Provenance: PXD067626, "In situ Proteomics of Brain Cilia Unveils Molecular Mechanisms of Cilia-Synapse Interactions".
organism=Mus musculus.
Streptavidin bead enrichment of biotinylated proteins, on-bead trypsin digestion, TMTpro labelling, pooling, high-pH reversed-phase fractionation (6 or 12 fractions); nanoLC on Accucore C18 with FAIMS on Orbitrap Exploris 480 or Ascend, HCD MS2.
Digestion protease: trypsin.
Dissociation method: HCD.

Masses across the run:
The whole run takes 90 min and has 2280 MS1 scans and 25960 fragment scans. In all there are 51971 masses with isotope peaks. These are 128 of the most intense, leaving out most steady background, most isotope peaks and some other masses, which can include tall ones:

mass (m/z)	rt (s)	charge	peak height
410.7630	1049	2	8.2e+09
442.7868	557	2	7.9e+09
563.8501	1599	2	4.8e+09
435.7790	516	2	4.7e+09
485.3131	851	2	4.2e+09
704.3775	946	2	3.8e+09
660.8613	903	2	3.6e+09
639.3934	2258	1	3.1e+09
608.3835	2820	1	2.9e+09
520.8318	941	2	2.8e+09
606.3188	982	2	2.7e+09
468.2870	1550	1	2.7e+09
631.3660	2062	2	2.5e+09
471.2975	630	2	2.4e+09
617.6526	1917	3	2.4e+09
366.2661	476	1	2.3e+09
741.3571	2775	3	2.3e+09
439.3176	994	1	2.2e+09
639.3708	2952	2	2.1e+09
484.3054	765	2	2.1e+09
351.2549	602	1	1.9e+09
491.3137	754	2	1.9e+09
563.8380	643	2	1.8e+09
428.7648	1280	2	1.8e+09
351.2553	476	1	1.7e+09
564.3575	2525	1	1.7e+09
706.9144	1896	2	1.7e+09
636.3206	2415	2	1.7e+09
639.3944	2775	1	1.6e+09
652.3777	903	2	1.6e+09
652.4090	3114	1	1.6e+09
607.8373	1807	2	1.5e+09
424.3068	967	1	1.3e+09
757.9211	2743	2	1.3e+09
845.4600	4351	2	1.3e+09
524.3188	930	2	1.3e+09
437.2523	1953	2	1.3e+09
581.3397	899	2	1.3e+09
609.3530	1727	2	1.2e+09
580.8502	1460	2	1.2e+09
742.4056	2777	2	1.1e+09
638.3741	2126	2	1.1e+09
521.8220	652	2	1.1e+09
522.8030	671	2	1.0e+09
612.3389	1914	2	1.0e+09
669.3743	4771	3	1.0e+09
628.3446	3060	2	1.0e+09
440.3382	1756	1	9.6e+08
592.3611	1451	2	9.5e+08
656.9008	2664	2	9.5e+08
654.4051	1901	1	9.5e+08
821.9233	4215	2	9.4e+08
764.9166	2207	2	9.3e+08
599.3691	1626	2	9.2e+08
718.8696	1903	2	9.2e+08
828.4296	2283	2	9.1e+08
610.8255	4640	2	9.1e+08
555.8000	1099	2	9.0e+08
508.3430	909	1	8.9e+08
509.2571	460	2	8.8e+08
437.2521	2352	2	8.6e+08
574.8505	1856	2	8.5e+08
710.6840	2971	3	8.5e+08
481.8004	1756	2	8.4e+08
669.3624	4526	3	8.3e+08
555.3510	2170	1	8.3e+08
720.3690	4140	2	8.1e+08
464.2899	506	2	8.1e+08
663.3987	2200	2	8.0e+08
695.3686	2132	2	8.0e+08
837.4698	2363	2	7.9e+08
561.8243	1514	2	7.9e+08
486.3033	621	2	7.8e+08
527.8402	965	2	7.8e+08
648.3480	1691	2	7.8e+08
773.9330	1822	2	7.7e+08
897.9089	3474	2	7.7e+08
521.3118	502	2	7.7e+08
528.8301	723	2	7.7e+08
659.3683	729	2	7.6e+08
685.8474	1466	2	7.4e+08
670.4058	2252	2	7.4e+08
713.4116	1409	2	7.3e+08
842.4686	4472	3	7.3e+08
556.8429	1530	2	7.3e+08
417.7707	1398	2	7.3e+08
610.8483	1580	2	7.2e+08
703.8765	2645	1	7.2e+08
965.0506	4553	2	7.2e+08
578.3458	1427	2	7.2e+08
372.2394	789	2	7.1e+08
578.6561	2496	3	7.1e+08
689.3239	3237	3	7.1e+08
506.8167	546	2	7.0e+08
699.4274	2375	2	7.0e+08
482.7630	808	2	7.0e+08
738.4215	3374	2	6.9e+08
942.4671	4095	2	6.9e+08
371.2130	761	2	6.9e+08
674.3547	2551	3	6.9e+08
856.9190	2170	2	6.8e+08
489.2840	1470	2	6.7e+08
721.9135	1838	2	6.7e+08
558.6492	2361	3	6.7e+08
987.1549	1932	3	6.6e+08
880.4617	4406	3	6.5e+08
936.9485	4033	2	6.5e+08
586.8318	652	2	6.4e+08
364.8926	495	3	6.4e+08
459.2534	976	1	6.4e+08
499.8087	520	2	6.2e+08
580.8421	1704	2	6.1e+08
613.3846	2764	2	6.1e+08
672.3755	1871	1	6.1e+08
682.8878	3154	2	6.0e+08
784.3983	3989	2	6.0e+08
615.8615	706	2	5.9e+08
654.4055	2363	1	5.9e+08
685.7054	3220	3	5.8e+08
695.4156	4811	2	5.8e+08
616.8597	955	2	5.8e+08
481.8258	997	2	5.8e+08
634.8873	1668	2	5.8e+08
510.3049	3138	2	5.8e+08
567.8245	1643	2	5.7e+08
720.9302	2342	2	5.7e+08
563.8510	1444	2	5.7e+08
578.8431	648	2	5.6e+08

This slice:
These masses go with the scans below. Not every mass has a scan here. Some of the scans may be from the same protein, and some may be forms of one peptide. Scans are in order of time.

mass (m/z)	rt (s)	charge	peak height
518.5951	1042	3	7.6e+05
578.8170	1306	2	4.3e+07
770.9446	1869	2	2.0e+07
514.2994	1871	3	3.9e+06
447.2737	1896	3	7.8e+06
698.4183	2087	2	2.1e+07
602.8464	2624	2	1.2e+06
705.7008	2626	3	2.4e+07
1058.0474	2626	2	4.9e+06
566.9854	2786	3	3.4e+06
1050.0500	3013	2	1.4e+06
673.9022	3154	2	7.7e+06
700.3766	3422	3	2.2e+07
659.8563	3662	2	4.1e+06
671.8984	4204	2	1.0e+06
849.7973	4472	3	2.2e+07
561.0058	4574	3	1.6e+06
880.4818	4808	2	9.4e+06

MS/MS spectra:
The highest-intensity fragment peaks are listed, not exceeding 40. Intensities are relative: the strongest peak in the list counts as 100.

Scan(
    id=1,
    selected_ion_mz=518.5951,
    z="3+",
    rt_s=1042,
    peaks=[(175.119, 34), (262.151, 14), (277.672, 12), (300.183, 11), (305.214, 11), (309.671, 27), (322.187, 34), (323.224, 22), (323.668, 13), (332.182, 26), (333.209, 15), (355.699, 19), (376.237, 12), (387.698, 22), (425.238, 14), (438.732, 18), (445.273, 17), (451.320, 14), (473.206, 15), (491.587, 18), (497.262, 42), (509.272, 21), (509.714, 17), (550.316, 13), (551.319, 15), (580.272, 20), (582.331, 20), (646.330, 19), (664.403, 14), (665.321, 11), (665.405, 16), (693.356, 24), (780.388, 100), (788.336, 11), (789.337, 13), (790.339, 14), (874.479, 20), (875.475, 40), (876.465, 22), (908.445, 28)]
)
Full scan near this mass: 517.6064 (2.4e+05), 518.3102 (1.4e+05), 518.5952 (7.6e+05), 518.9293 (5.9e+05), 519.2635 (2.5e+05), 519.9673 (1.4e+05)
Leading candidate: (+304.21)-GM(+15.99)HQSIEEFR, 99%
Labelled peaks: 780.388 [y6], 497.262 [parent-64^3], 322.187 [y2], 175.119 [y1], 908.445 [y7], 693.356 [y5], 387.698 [b4^2], 509.272 [b2], 580.272 [y4], 582.331 [b3-64], 646.330 [b3], 445.273 [b2-64], 323.668 [b3^2], 305.214 [cleaved tag]

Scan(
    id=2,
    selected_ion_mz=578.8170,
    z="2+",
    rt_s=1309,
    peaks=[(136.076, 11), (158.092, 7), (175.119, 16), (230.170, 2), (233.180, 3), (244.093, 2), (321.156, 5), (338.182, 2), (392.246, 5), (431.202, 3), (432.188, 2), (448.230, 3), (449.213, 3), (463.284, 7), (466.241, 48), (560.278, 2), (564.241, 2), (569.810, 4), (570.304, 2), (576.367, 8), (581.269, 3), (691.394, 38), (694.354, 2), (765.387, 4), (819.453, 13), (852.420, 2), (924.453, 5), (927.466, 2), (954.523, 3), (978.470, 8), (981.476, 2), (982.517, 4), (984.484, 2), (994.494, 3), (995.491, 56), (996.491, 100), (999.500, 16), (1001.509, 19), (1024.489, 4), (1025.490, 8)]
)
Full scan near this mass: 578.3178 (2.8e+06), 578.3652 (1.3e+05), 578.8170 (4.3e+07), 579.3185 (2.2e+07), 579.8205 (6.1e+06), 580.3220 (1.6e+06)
Leading candidate: (+304.21)-SALDQYR, 99%
Labelled peaks: 466.241 [y3], 691.394 [b4], 175.119 [y1], 819.453 [b5], 136.076 [Y immonium], 576.367 [b3], 158.092 [y1-17], 463.284 [b2], 321.156 [y2-17], 392.246 [b1], 982.517 [b6], 765.387 [y6], 569.810 [parent-18^2], 954.523 [a6], 581.269 [y4], 448.230 [y3-18], 449.213 [y3-17], 244.093 [int DQ], 570.304 [parent-17^2], 338.182 [y2], 564.241 [y4-17], 694.354 [y5]

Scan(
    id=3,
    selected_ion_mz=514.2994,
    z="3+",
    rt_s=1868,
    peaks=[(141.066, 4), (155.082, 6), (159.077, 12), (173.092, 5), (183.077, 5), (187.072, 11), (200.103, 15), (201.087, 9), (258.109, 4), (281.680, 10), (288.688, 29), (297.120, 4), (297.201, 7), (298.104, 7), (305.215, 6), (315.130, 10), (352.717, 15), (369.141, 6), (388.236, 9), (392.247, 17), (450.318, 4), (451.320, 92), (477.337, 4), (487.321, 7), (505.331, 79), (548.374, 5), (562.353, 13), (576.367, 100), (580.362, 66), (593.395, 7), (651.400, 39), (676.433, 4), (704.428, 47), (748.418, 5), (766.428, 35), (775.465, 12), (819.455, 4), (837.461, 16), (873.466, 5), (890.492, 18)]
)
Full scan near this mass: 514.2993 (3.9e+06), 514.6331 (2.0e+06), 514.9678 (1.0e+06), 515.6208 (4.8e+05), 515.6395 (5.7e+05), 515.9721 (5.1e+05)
Leading candidate: (+304.21)-SLAQADAEK(+304.21), 99%
Labelled peaks: 576.367 [b3], 451.320 [y1], 505.331 [b2], 580.362 [y2], 704.428 [b4], 651.400 [y3], 766.428 [y4], 890.492 [b6], 392.247 [b1], 837.461 [y5], 200.103 [int AQ], 562.353 [y2-18], 775.465 [b5], 159.077 [int AD-28], 187.072 [int AD], 281.680 [y2-18^2], 315.130 [int QAD], 201.087 [int AE], 487.321 [b2-18], 305.215 [cleaved tag], 748.418 [y4-18], 183.077 [int AE-18], 173.092 [int AE-28], 548.374 [a3], 873.466 [b6-17], 477.337 [a2], 676.433 [a4], 258.109 [int ADA], 819.455 [y5-18]

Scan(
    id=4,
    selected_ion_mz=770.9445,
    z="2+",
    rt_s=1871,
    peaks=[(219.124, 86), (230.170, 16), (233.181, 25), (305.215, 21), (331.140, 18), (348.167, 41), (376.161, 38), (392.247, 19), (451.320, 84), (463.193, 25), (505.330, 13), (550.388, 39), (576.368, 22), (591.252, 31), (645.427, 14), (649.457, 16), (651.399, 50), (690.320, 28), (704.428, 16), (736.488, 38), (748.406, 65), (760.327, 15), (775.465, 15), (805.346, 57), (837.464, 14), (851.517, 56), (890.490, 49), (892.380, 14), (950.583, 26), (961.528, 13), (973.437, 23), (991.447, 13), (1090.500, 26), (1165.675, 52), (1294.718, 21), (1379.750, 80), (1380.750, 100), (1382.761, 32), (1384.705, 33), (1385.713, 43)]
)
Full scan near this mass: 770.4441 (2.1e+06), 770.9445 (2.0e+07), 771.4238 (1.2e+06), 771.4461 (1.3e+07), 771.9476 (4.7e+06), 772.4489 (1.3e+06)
The same neutral mass as scan 3, in a different charge state and at about the same time. Recurring here: scan 3's b2, b3, b4, b5, b6, y1, y3 and y5.
Leading candidate: (+304.21)-SLAQADAEK(+304.21), 99%
Labelled peaks: 451.320 [y1], 651.399 [y3], 890.490 [b6], 576.368 [b3], 305.215 [cleaved tag], 392.247 [b1], 704.428 [b4], 775.465 [b5], 837.464 [y5], 505.330 [b2], 961.528 [b7]

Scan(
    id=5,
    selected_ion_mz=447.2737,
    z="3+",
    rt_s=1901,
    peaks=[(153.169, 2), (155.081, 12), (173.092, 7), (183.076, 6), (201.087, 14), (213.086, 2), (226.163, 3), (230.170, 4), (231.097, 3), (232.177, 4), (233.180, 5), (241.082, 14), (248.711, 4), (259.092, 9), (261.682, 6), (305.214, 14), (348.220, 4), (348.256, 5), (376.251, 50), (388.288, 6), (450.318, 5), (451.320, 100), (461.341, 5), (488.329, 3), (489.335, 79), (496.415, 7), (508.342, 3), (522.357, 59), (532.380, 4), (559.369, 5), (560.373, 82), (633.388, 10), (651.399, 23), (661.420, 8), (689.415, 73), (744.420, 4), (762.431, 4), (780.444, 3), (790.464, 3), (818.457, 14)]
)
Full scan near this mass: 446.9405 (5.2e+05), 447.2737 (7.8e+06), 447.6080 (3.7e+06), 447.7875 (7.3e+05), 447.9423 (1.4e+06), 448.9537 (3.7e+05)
Leading candidate: (+304.21)-ALAEEAK(+304.21), 99%
Labelled peaks: 451.320 [y1], 560.373 [b3], 489.335 [b2], 689.415 [b4], 522.357 [y2], 376.251 [b1], 651.399 [y3], 305.214 [cleaved tag], 818.457 [b5], 241.082 [int EE-18], 201.087 [int AE], 633.388 [y3-18], 259.092 [int EE], 661.420 [a4], 173.092 [int AE-28], 261.682 [y2^2], 183.076 [int AE-18], 348.256 [a1], 461.341 [a2], 762.431 [y4-18], 532.380 [a3], 226.163 [y1^2], 780.444 [y4], 790.464 [a5], 231.097 [int EE-28]

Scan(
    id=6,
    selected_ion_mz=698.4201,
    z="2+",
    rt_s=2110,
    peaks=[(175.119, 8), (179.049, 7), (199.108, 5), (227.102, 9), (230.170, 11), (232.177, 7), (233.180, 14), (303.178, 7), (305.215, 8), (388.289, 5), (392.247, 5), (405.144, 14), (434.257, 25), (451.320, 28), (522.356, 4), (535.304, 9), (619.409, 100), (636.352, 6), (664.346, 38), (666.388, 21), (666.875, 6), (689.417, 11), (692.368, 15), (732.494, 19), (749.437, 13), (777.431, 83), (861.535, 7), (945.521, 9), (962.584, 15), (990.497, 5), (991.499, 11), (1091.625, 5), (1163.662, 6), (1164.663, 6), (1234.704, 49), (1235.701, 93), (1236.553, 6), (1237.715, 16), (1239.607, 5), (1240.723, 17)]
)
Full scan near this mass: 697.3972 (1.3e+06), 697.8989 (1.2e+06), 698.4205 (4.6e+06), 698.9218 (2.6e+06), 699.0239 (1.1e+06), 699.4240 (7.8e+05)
Leading candidate: (+304.21)-ETELPAK(+304.21), 99%
Labelled peaks: 619.409 [y3], 777.431 [b4], 664.346 [b3], 451.320 [y1], 434.257 [b1], 732.494 [y4], 962.584 [y6], 749.437 [a4], 689.417 [parent-18^2], 535.304 [b2], 945.521 [b6], 305.215 [cleaved tag], 861.535 [y5], 636.352 [a3], 522.356 [y2]

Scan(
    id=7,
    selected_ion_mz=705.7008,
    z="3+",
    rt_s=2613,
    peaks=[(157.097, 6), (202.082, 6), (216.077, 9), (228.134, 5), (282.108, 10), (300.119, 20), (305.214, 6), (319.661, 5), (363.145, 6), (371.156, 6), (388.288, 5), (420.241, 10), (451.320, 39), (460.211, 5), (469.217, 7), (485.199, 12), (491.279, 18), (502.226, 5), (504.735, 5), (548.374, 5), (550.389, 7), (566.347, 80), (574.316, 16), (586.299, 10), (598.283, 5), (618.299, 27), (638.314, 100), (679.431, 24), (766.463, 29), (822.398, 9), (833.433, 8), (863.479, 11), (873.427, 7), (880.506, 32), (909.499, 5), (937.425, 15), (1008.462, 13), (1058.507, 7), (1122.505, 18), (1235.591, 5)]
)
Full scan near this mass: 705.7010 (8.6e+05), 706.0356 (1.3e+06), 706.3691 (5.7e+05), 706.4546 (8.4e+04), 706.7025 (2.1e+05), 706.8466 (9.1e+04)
Leading candidate: (+304.21)-DAM(+15.99)PSDANLNSIN(+0.98)K(+304.21), 99%
Labelled peaks: 638.314 [b3], 566.347 [y2], 451.320 [y1], 880.506 [y5], 766.463 [y4], 679.431 [y3], 300.119 [int PSD], 1122.505 [b8], 491.279 [b2], 574.316 [b3-64], 937.425 [b6], 1008.462 [b7], 485.199 [int PSDAN], 863.479 [y5-17], 282.108 [int PSD-18], 420.241 [b1], 822.398 [b5], 1058.507 [b8-64], 873.427 [b6-64], 202.082 [int NS], 371.156 [int PSDA], 305.214 [cleaved tag], 228.134 [int NL], 1235.591 [b9], 598.283 [int PSDANL]

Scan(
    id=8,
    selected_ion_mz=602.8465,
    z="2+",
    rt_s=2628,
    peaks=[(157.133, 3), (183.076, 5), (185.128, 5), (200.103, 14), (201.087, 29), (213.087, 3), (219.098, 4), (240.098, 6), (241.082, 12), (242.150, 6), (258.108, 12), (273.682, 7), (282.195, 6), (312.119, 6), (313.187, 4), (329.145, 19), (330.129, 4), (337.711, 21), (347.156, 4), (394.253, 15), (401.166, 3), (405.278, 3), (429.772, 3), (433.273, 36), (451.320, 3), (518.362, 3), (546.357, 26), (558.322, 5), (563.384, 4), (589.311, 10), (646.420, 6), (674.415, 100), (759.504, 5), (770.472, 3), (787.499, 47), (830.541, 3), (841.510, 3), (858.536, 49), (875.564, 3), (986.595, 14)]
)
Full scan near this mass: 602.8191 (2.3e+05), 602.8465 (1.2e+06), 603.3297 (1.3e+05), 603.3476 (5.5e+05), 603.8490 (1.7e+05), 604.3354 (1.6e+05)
Leading candidate: (+304.21)-QLQLAQEA, 99%
Labelled peaks: 674.415 [b3], 858.536 [b5], 787.499 [b4], 433.273 [b1], 201.087 [y2-18], 546.357 [b2], 329.145 [y3-18], 200.103 [int AQ], 986.595 [b6], 258.108 [int QE], 646.420 [a3], 240.098 [int QE-18], 242.150 [int LQ], 759.504 [a4], 185.128 [int LA], 330.129 [y3-17], 347.156 [y3], 313.187 [int QLA], 219.098 [y2], 518.362 [a2], 770.472 [b4-17], 830.541 [a5], 157.133 [int LA-28], 841.510 [b5-17], 401.166 [y4-17], 405.278 [a1]

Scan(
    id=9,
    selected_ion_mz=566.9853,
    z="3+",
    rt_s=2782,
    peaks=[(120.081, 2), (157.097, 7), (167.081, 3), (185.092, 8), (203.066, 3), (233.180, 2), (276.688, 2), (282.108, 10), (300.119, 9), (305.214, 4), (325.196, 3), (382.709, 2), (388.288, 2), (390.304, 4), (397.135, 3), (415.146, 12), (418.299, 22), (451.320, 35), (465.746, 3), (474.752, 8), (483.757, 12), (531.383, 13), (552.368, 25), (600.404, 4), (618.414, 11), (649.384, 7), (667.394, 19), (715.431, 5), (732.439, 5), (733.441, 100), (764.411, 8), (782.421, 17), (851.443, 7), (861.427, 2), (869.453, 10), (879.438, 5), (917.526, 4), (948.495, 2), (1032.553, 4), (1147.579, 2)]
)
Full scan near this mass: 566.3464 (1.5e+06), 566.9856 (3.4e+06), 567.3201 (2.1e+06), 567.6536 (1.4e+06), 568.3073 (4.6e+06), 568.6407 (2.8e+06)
Leading candidate: (+304.21)-ILSDPSDDTK(+304.21), 99%
Labelled peaks: 733.441 [b4], 451.320 [y1], 552.368 [y2], 418.299 [b1], 667.394 [y3], 782.421 [y4], 531.383 [b2], 415.146 [int DPSD], 483.757 [y6^2], 618.414 [b3], 869.453 [y5], 282.108 [int SDP-18], 300.119 [int SDP], 474.752 [y6-18^2], 185.092 [int PS], 764.411 [y4-18], 649.384 [y3-18], 851.443 [y5-18], 157.097 [int PS-28], 715.431 [b4-18], 917.526 [b6], 305.214 [cleaved tag], 390.304 [a1], 600.404 [b3-18], 1032.553 [b7], 203.066 [int SD], 167.081 [int PS-18], 325.196 [y3-18^2], 948.495 [y6-18], 276.688 [y2^2], 1147.579 [b8], 382.709 [y4-18^2]

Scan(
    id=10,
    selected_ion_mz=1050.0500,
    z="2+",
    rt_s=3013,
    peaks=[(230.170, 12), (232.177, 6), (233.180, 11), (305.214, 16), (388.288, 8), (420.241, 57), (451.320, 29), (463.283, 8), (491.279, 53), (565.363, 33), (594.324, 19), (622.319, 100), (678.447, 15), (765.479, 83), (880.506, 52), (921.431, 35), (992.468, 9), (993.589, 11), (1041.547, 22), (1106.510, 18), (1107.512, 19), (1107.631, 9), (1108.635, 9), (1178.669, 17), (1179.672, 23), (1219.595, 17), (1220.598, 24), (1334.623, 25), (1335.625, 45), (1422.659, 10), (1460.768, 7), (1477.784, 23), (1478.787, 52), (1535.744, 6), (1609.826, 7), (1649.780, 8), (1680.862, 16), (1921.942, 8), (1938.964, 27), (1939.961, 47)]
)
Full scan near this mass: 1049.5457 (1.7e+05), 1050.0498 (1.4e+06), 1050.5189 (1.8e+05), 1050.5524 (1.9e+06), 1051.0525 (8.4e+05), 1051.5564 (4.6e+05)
Compared with scan 7, this peptide measures about 16.00 Da lighter. Recurring here: that scan's b1, b2, y1 and y5. Moved by the same mass: that scan's b3 to 622.319, b6 to 921.431, b7 to 992.468, b8 to 1106.510, b9 to 1219.595.
Leading candidate: (+304.21)-DAMPSDANLN(+0.98)SINK(+304.21), 99%
Labelled peaks: 622.319 [b3], 765.479 [y4], 420.241 [b1], 491.279 [b2], 880.506 [y5], 921.431 [b6], 565.363 [y2], 451.320 [y1], 1334.623 [b10], 1220.598 [b9 isotope], 1179.672 [y8 isotope], 1477.784 [y11], 1041.547 [parent-17^2], 1107.512 [b8 isotope], 594.324 [a3], 1106.510 [b8], 1219.595 [b9], 1178.669 [y8], 305.214 [cleaved tag], 678.447 [y3], 993.589 [y6], 1107.631 [y7], 1108.635 [y7 isotope], 992.468 [b7], 463.283 [a2]

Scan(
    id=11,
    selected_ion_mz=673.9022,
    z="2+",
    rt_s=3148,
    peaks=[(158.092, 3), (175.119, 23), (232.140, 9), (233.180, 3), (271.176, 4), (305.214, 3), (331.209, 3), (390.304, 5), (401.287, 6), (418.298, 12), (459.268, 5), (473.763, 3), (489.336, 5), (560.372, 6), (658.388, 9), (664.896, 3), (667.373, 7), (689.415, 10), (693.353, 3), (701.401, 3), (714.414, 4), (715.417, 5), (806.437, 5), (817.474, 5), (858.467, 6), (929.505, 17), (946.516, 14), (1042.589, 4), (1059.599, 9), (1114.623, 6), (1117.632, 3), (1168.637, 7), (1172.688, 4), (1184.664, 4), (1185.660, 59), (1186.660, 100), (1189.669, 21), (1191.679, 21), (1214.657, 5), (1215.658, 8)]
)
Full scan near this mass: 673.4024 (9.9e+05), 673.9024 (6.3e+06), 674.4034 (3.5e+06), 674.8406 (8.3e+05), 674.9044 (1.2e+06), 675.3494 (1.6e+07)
Leading candidate: (+304.21)-LAAEQELIR, 99%
Labelled peaks: 175.119 [y1], 929.505 [y8], 946.516 [b6], 418.298 [b1], 689.415 [b4], 658.388 [y5], 1059.599 [b7], 858.467 [y7], 401.287 [y3], 560.372 [b3], 489.336 [b2], 390.304 [a1], 817.474 [b5], 271.176 [y2-17], 1172.688 [b8], 158.092 [y1-17], 305.214 [cleaved tag], 664.896 [parent-18^2]

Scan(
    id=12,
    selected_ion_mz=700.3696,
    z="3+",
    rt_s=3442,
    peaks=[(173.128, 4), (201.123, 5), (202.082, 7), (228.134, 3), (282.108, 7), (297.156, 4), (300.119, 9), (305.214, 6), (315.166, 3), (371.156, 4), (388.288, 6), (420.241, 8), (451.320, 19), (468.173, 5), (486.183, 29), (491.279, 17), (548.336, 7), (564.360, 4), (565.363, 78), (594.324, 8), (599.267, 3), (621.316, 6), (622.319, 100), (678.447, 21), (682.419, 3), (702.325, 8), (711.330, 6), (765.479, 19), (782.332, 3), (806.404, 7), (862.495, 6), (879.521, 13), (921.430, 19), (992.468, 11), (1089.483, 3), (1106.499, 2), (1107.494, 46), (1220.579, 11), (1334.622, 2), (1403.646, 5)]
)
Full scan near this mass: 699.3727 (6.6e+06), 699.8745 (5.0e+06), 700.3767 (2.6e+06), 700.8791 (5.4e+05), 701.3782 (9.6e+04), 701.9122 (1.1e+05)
The same neutral mass as scan 10, in a different charge state, but 7 min later. A modification may sit on another residue here, which would move the fragments between the two sites. The peaks in common include scan 10's b3, b6, b7, b10, y1, y2, y3 and y4.
Leading candidate: (+304.21)-DAMPSDAN(+0.98)LNSINK(+304.21), 99%
Labelled peaks: 622.319 [b3], 565.363 [y2], 1107.494 [b8], 486.183 [int PSDAN(+0.98)], 678.447 [y3], 921.430 [b6], 451.320 [y1], 765.479 [y4], 491.279 [b2], 879.521 [y5], 1220.579 [b9], 992.468 [b7], 300.119 [int PSD], 420.241 [b1], 594.324 [a3], 806.404 [b5], 202.082 [int NS], 282.108 [int PSD-18], 548.336 [y2-17], 862.495 [y5-17], 305.214 [cleaved tag], 201.123 [int SI], 1403.646 [b11-18], 371.156 [int PSDA], 173.128 [int SI-28], 297.156 [int LNS-18], 1089.483 [b8-18], 599.267 [int PSDAN(+0.98)L], 315.166 [int LNS], 228.134 [int LN], 1334.622 [b10]

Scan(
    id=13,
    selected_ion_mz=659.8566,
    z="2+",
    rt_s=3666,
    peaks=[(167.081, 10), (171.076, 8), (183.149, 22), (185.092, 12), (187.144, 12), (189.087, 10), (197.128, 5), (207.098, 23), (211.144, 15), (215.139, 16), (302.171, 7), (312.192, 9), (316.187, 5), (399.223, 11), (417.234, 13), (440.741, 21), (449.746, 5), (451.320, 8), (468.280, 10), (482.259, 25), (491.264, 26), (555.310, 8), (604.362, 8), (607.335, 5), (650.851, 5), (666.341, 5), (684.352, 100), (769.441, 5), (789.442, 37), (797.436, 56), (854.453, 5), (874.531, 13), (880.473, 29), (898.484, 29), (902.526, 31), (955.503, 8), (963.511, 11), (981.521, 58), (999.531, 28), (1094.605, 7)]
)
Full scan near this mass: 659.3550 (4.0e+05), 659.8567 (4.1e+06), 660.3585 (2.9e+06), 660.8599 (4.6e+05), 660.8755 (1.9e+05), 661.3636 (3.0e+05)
Leading candidate: (+304.21)-YSELTTLTS, 99%
Labelled peaks: 684.352 [b3], 981.521 [b6-18], 797.436 [b4], 880.473 [b5-18], 898.484 [b5], 999.531 [b6], 207.098 [y2], 215.139 [int LT], 417.234 [int TTLT], 187.144 [int LT-28], 468.280 [b1], 189.087 [y2-18], 555.310 [b2], 302.171 [y3-18], 1094.605 [b7-18], 316.187 [int LTT], 769.441 [a4], 666.341 [b3-18], 650.851 [parent-18^2], 197.128 [int LT-18]

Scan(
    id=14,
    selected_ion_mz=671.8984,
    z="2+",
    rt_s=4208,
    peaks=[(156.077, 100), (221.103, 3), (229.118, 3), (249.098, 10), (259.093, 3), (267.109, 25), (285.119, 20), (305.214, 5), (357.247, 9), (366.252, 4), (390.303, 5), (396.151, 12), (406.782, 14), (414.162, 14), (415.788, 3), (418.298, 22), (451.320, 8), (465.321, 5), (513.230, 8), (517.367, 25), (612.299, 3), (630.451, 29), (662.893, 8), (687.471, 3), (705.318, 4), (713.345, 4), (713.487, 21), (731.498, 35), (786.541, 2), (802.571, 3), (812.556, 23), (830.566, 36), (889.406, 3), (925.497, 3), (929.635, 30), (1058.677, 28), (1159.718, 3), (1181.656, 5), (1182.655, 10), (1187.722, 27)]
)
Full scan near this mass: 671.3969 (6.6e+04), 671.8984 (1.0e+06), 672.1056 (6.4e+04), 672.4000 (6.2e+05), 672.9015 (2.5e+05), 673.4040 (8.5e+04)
Leading candidate: (+304.21)-IVITVVEEH, 99%
Labelled peaks: 156.077 [y1], 830.566 [b5], 731.498 [b4], 929.635 [b6], 630.451 [b3], 1058.677 [b7], 1187.722 [b8], 517.367 [b2], 267.109 [y2-18], 812.556 [b5-18], 418.298 [b1], 713.487 [b4-18], 285.119 [y2], 414.162 [y3], 396.151 [y3-18], 662.893 [parent-18^2], 513.230 [y4], 390.303 [a1], 305.214 [cleaved tag], 713.345 [y6], 229.118 [int VE], 925.497 [y8], 802.571 [a5], 612.299 [y5], 1159.718 [a8], 259.093 [int EE]

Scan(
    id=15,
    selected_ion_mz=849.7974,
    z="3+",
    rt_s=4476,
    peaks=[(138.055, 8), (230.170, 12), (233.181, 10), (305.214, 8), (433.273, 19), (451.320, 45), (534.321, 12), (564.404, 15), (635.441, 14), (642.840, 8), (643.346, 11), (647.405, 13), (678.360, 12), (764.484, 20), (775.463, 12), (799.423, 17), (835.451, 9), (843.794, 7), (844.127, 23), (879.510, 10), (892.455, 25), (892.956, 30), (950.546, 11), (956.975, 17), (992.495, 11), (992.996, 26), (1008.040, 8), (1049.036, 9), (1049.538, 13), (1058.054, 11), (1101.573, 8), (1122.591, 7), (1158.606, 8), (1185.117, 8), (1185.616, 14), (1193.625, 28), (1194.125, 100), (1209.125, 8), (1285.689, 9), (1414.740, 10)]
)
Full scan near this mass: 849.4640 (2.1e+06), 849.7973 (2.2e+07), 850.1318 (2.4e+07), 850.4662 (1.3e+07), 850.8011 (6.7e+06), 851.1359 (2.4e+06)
Leading candidate: unidentified

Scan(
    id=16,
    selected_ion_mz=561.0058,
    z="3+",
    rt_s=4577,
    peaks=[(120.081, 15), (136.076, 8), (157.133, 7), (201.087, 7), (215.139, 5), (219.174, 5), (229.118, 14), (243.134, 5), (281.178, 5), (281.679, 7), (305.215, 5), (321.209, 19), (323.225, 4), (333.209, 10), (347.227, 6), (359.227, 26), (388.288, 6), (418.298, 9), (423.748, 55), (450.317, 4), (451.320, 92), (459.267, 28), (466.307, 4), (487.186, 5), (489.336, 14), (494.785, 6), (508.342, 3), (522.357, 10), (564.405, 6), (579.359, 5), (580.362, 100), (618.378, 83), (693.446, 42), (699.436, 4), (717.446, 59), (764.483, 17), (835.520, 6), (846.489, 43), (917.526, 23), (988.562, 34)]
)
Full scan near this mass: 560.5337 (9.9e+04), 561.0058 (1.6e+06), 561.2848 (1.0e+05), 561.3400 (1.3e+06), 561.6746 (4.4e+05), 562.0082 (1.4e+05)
Leading candidate: (+304.21)-LAEVEAALEK(+304.21), 99%
Labelled peaks: 580.362 [y2], 451.320 [y1], 618.378 [b3], 717.446 [b4], 846.489 [b5], 693.446 [y3], 988.562 [b7], 917.526 [b6], 764.483 [y4], 229.118 [int EV], 489.336 [b2], 418.298 [b1], 281.679 [y2-18^2], 201.087 [int AE], 347.227 [y3^2], 835.520 [y5], 305.215 [cleaved tag], 243.134 [int LE], 215.139 [int LE-28], 699.436 [b4-18]

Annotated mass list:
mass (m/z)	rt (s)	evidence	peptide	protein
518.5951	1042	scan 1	(+304.21)-GM(+15.99)HQSIEEFR	Plec
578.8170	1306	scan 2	(+304.21)-SALDQYR	Plec
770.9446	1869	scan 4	(+304.21)-SLAQADAEK(+304.21)	Plec
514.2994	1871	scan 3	(+304.21)-SLAQADAEK(+304.21)	Plec
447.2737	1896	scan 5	(+304.21)-ALAEEAK(+304.21)	Plec
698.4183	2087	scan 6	(+304.21)-ETELPAK(+304.21)	Plec
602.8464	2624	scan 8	(+304.21)-QLQLAQEA	Plec (or a close relative)
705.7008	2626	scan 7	(+304.21)-DAM(+15.99)PSDANLNSIN(+0.98)K(+304.21)	Ppp3ca
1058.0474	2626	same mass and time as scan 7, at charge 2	(+304.21)-DAM(+15.99)PSDANLNSIN(+0.98)K(+304.21)	Ppp3ca
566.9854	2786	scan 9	(+304.21)-ILSDPSDDTK(+304.21)	Plec (or a close relative)
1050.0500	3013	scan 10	(+304.21)-DAMPSDANLN(+0.98)SINK(+304.21)	Ppp3ca
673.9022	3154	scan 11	(+304.21)-LAAEQELIR	Plec
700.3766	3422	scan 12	(+304.21)-DAMPSDAN(+0.98)LNSINK(+304.21)	Ppp3ca
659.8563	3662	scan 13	(+304.21)-YSELTTLTS	Plec
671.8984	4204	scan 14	(+304.21)-IVITVVEEH	Plec
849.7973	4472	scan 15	no label	-
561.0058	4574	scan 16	(+304.21)-LAEVEAALEK(+304.21)	Plec
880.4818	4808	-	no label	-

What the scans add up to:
- Scans 1, 2, 3, 4, 5, 6, 8, 9, 11, 13, 14 and 16: 11 peptides of Plectin (Plec, Q9QXS1). These scans cover residues 474-480, 705-714, 1468-1476, 1507-1516, 1801-1809, 1854-1862, 1953-1959, 2180-2187, 2986-2995, 3102-3110 and 4361-4367 of its 4691 residues. 2 of the peptides could also come from a close relative.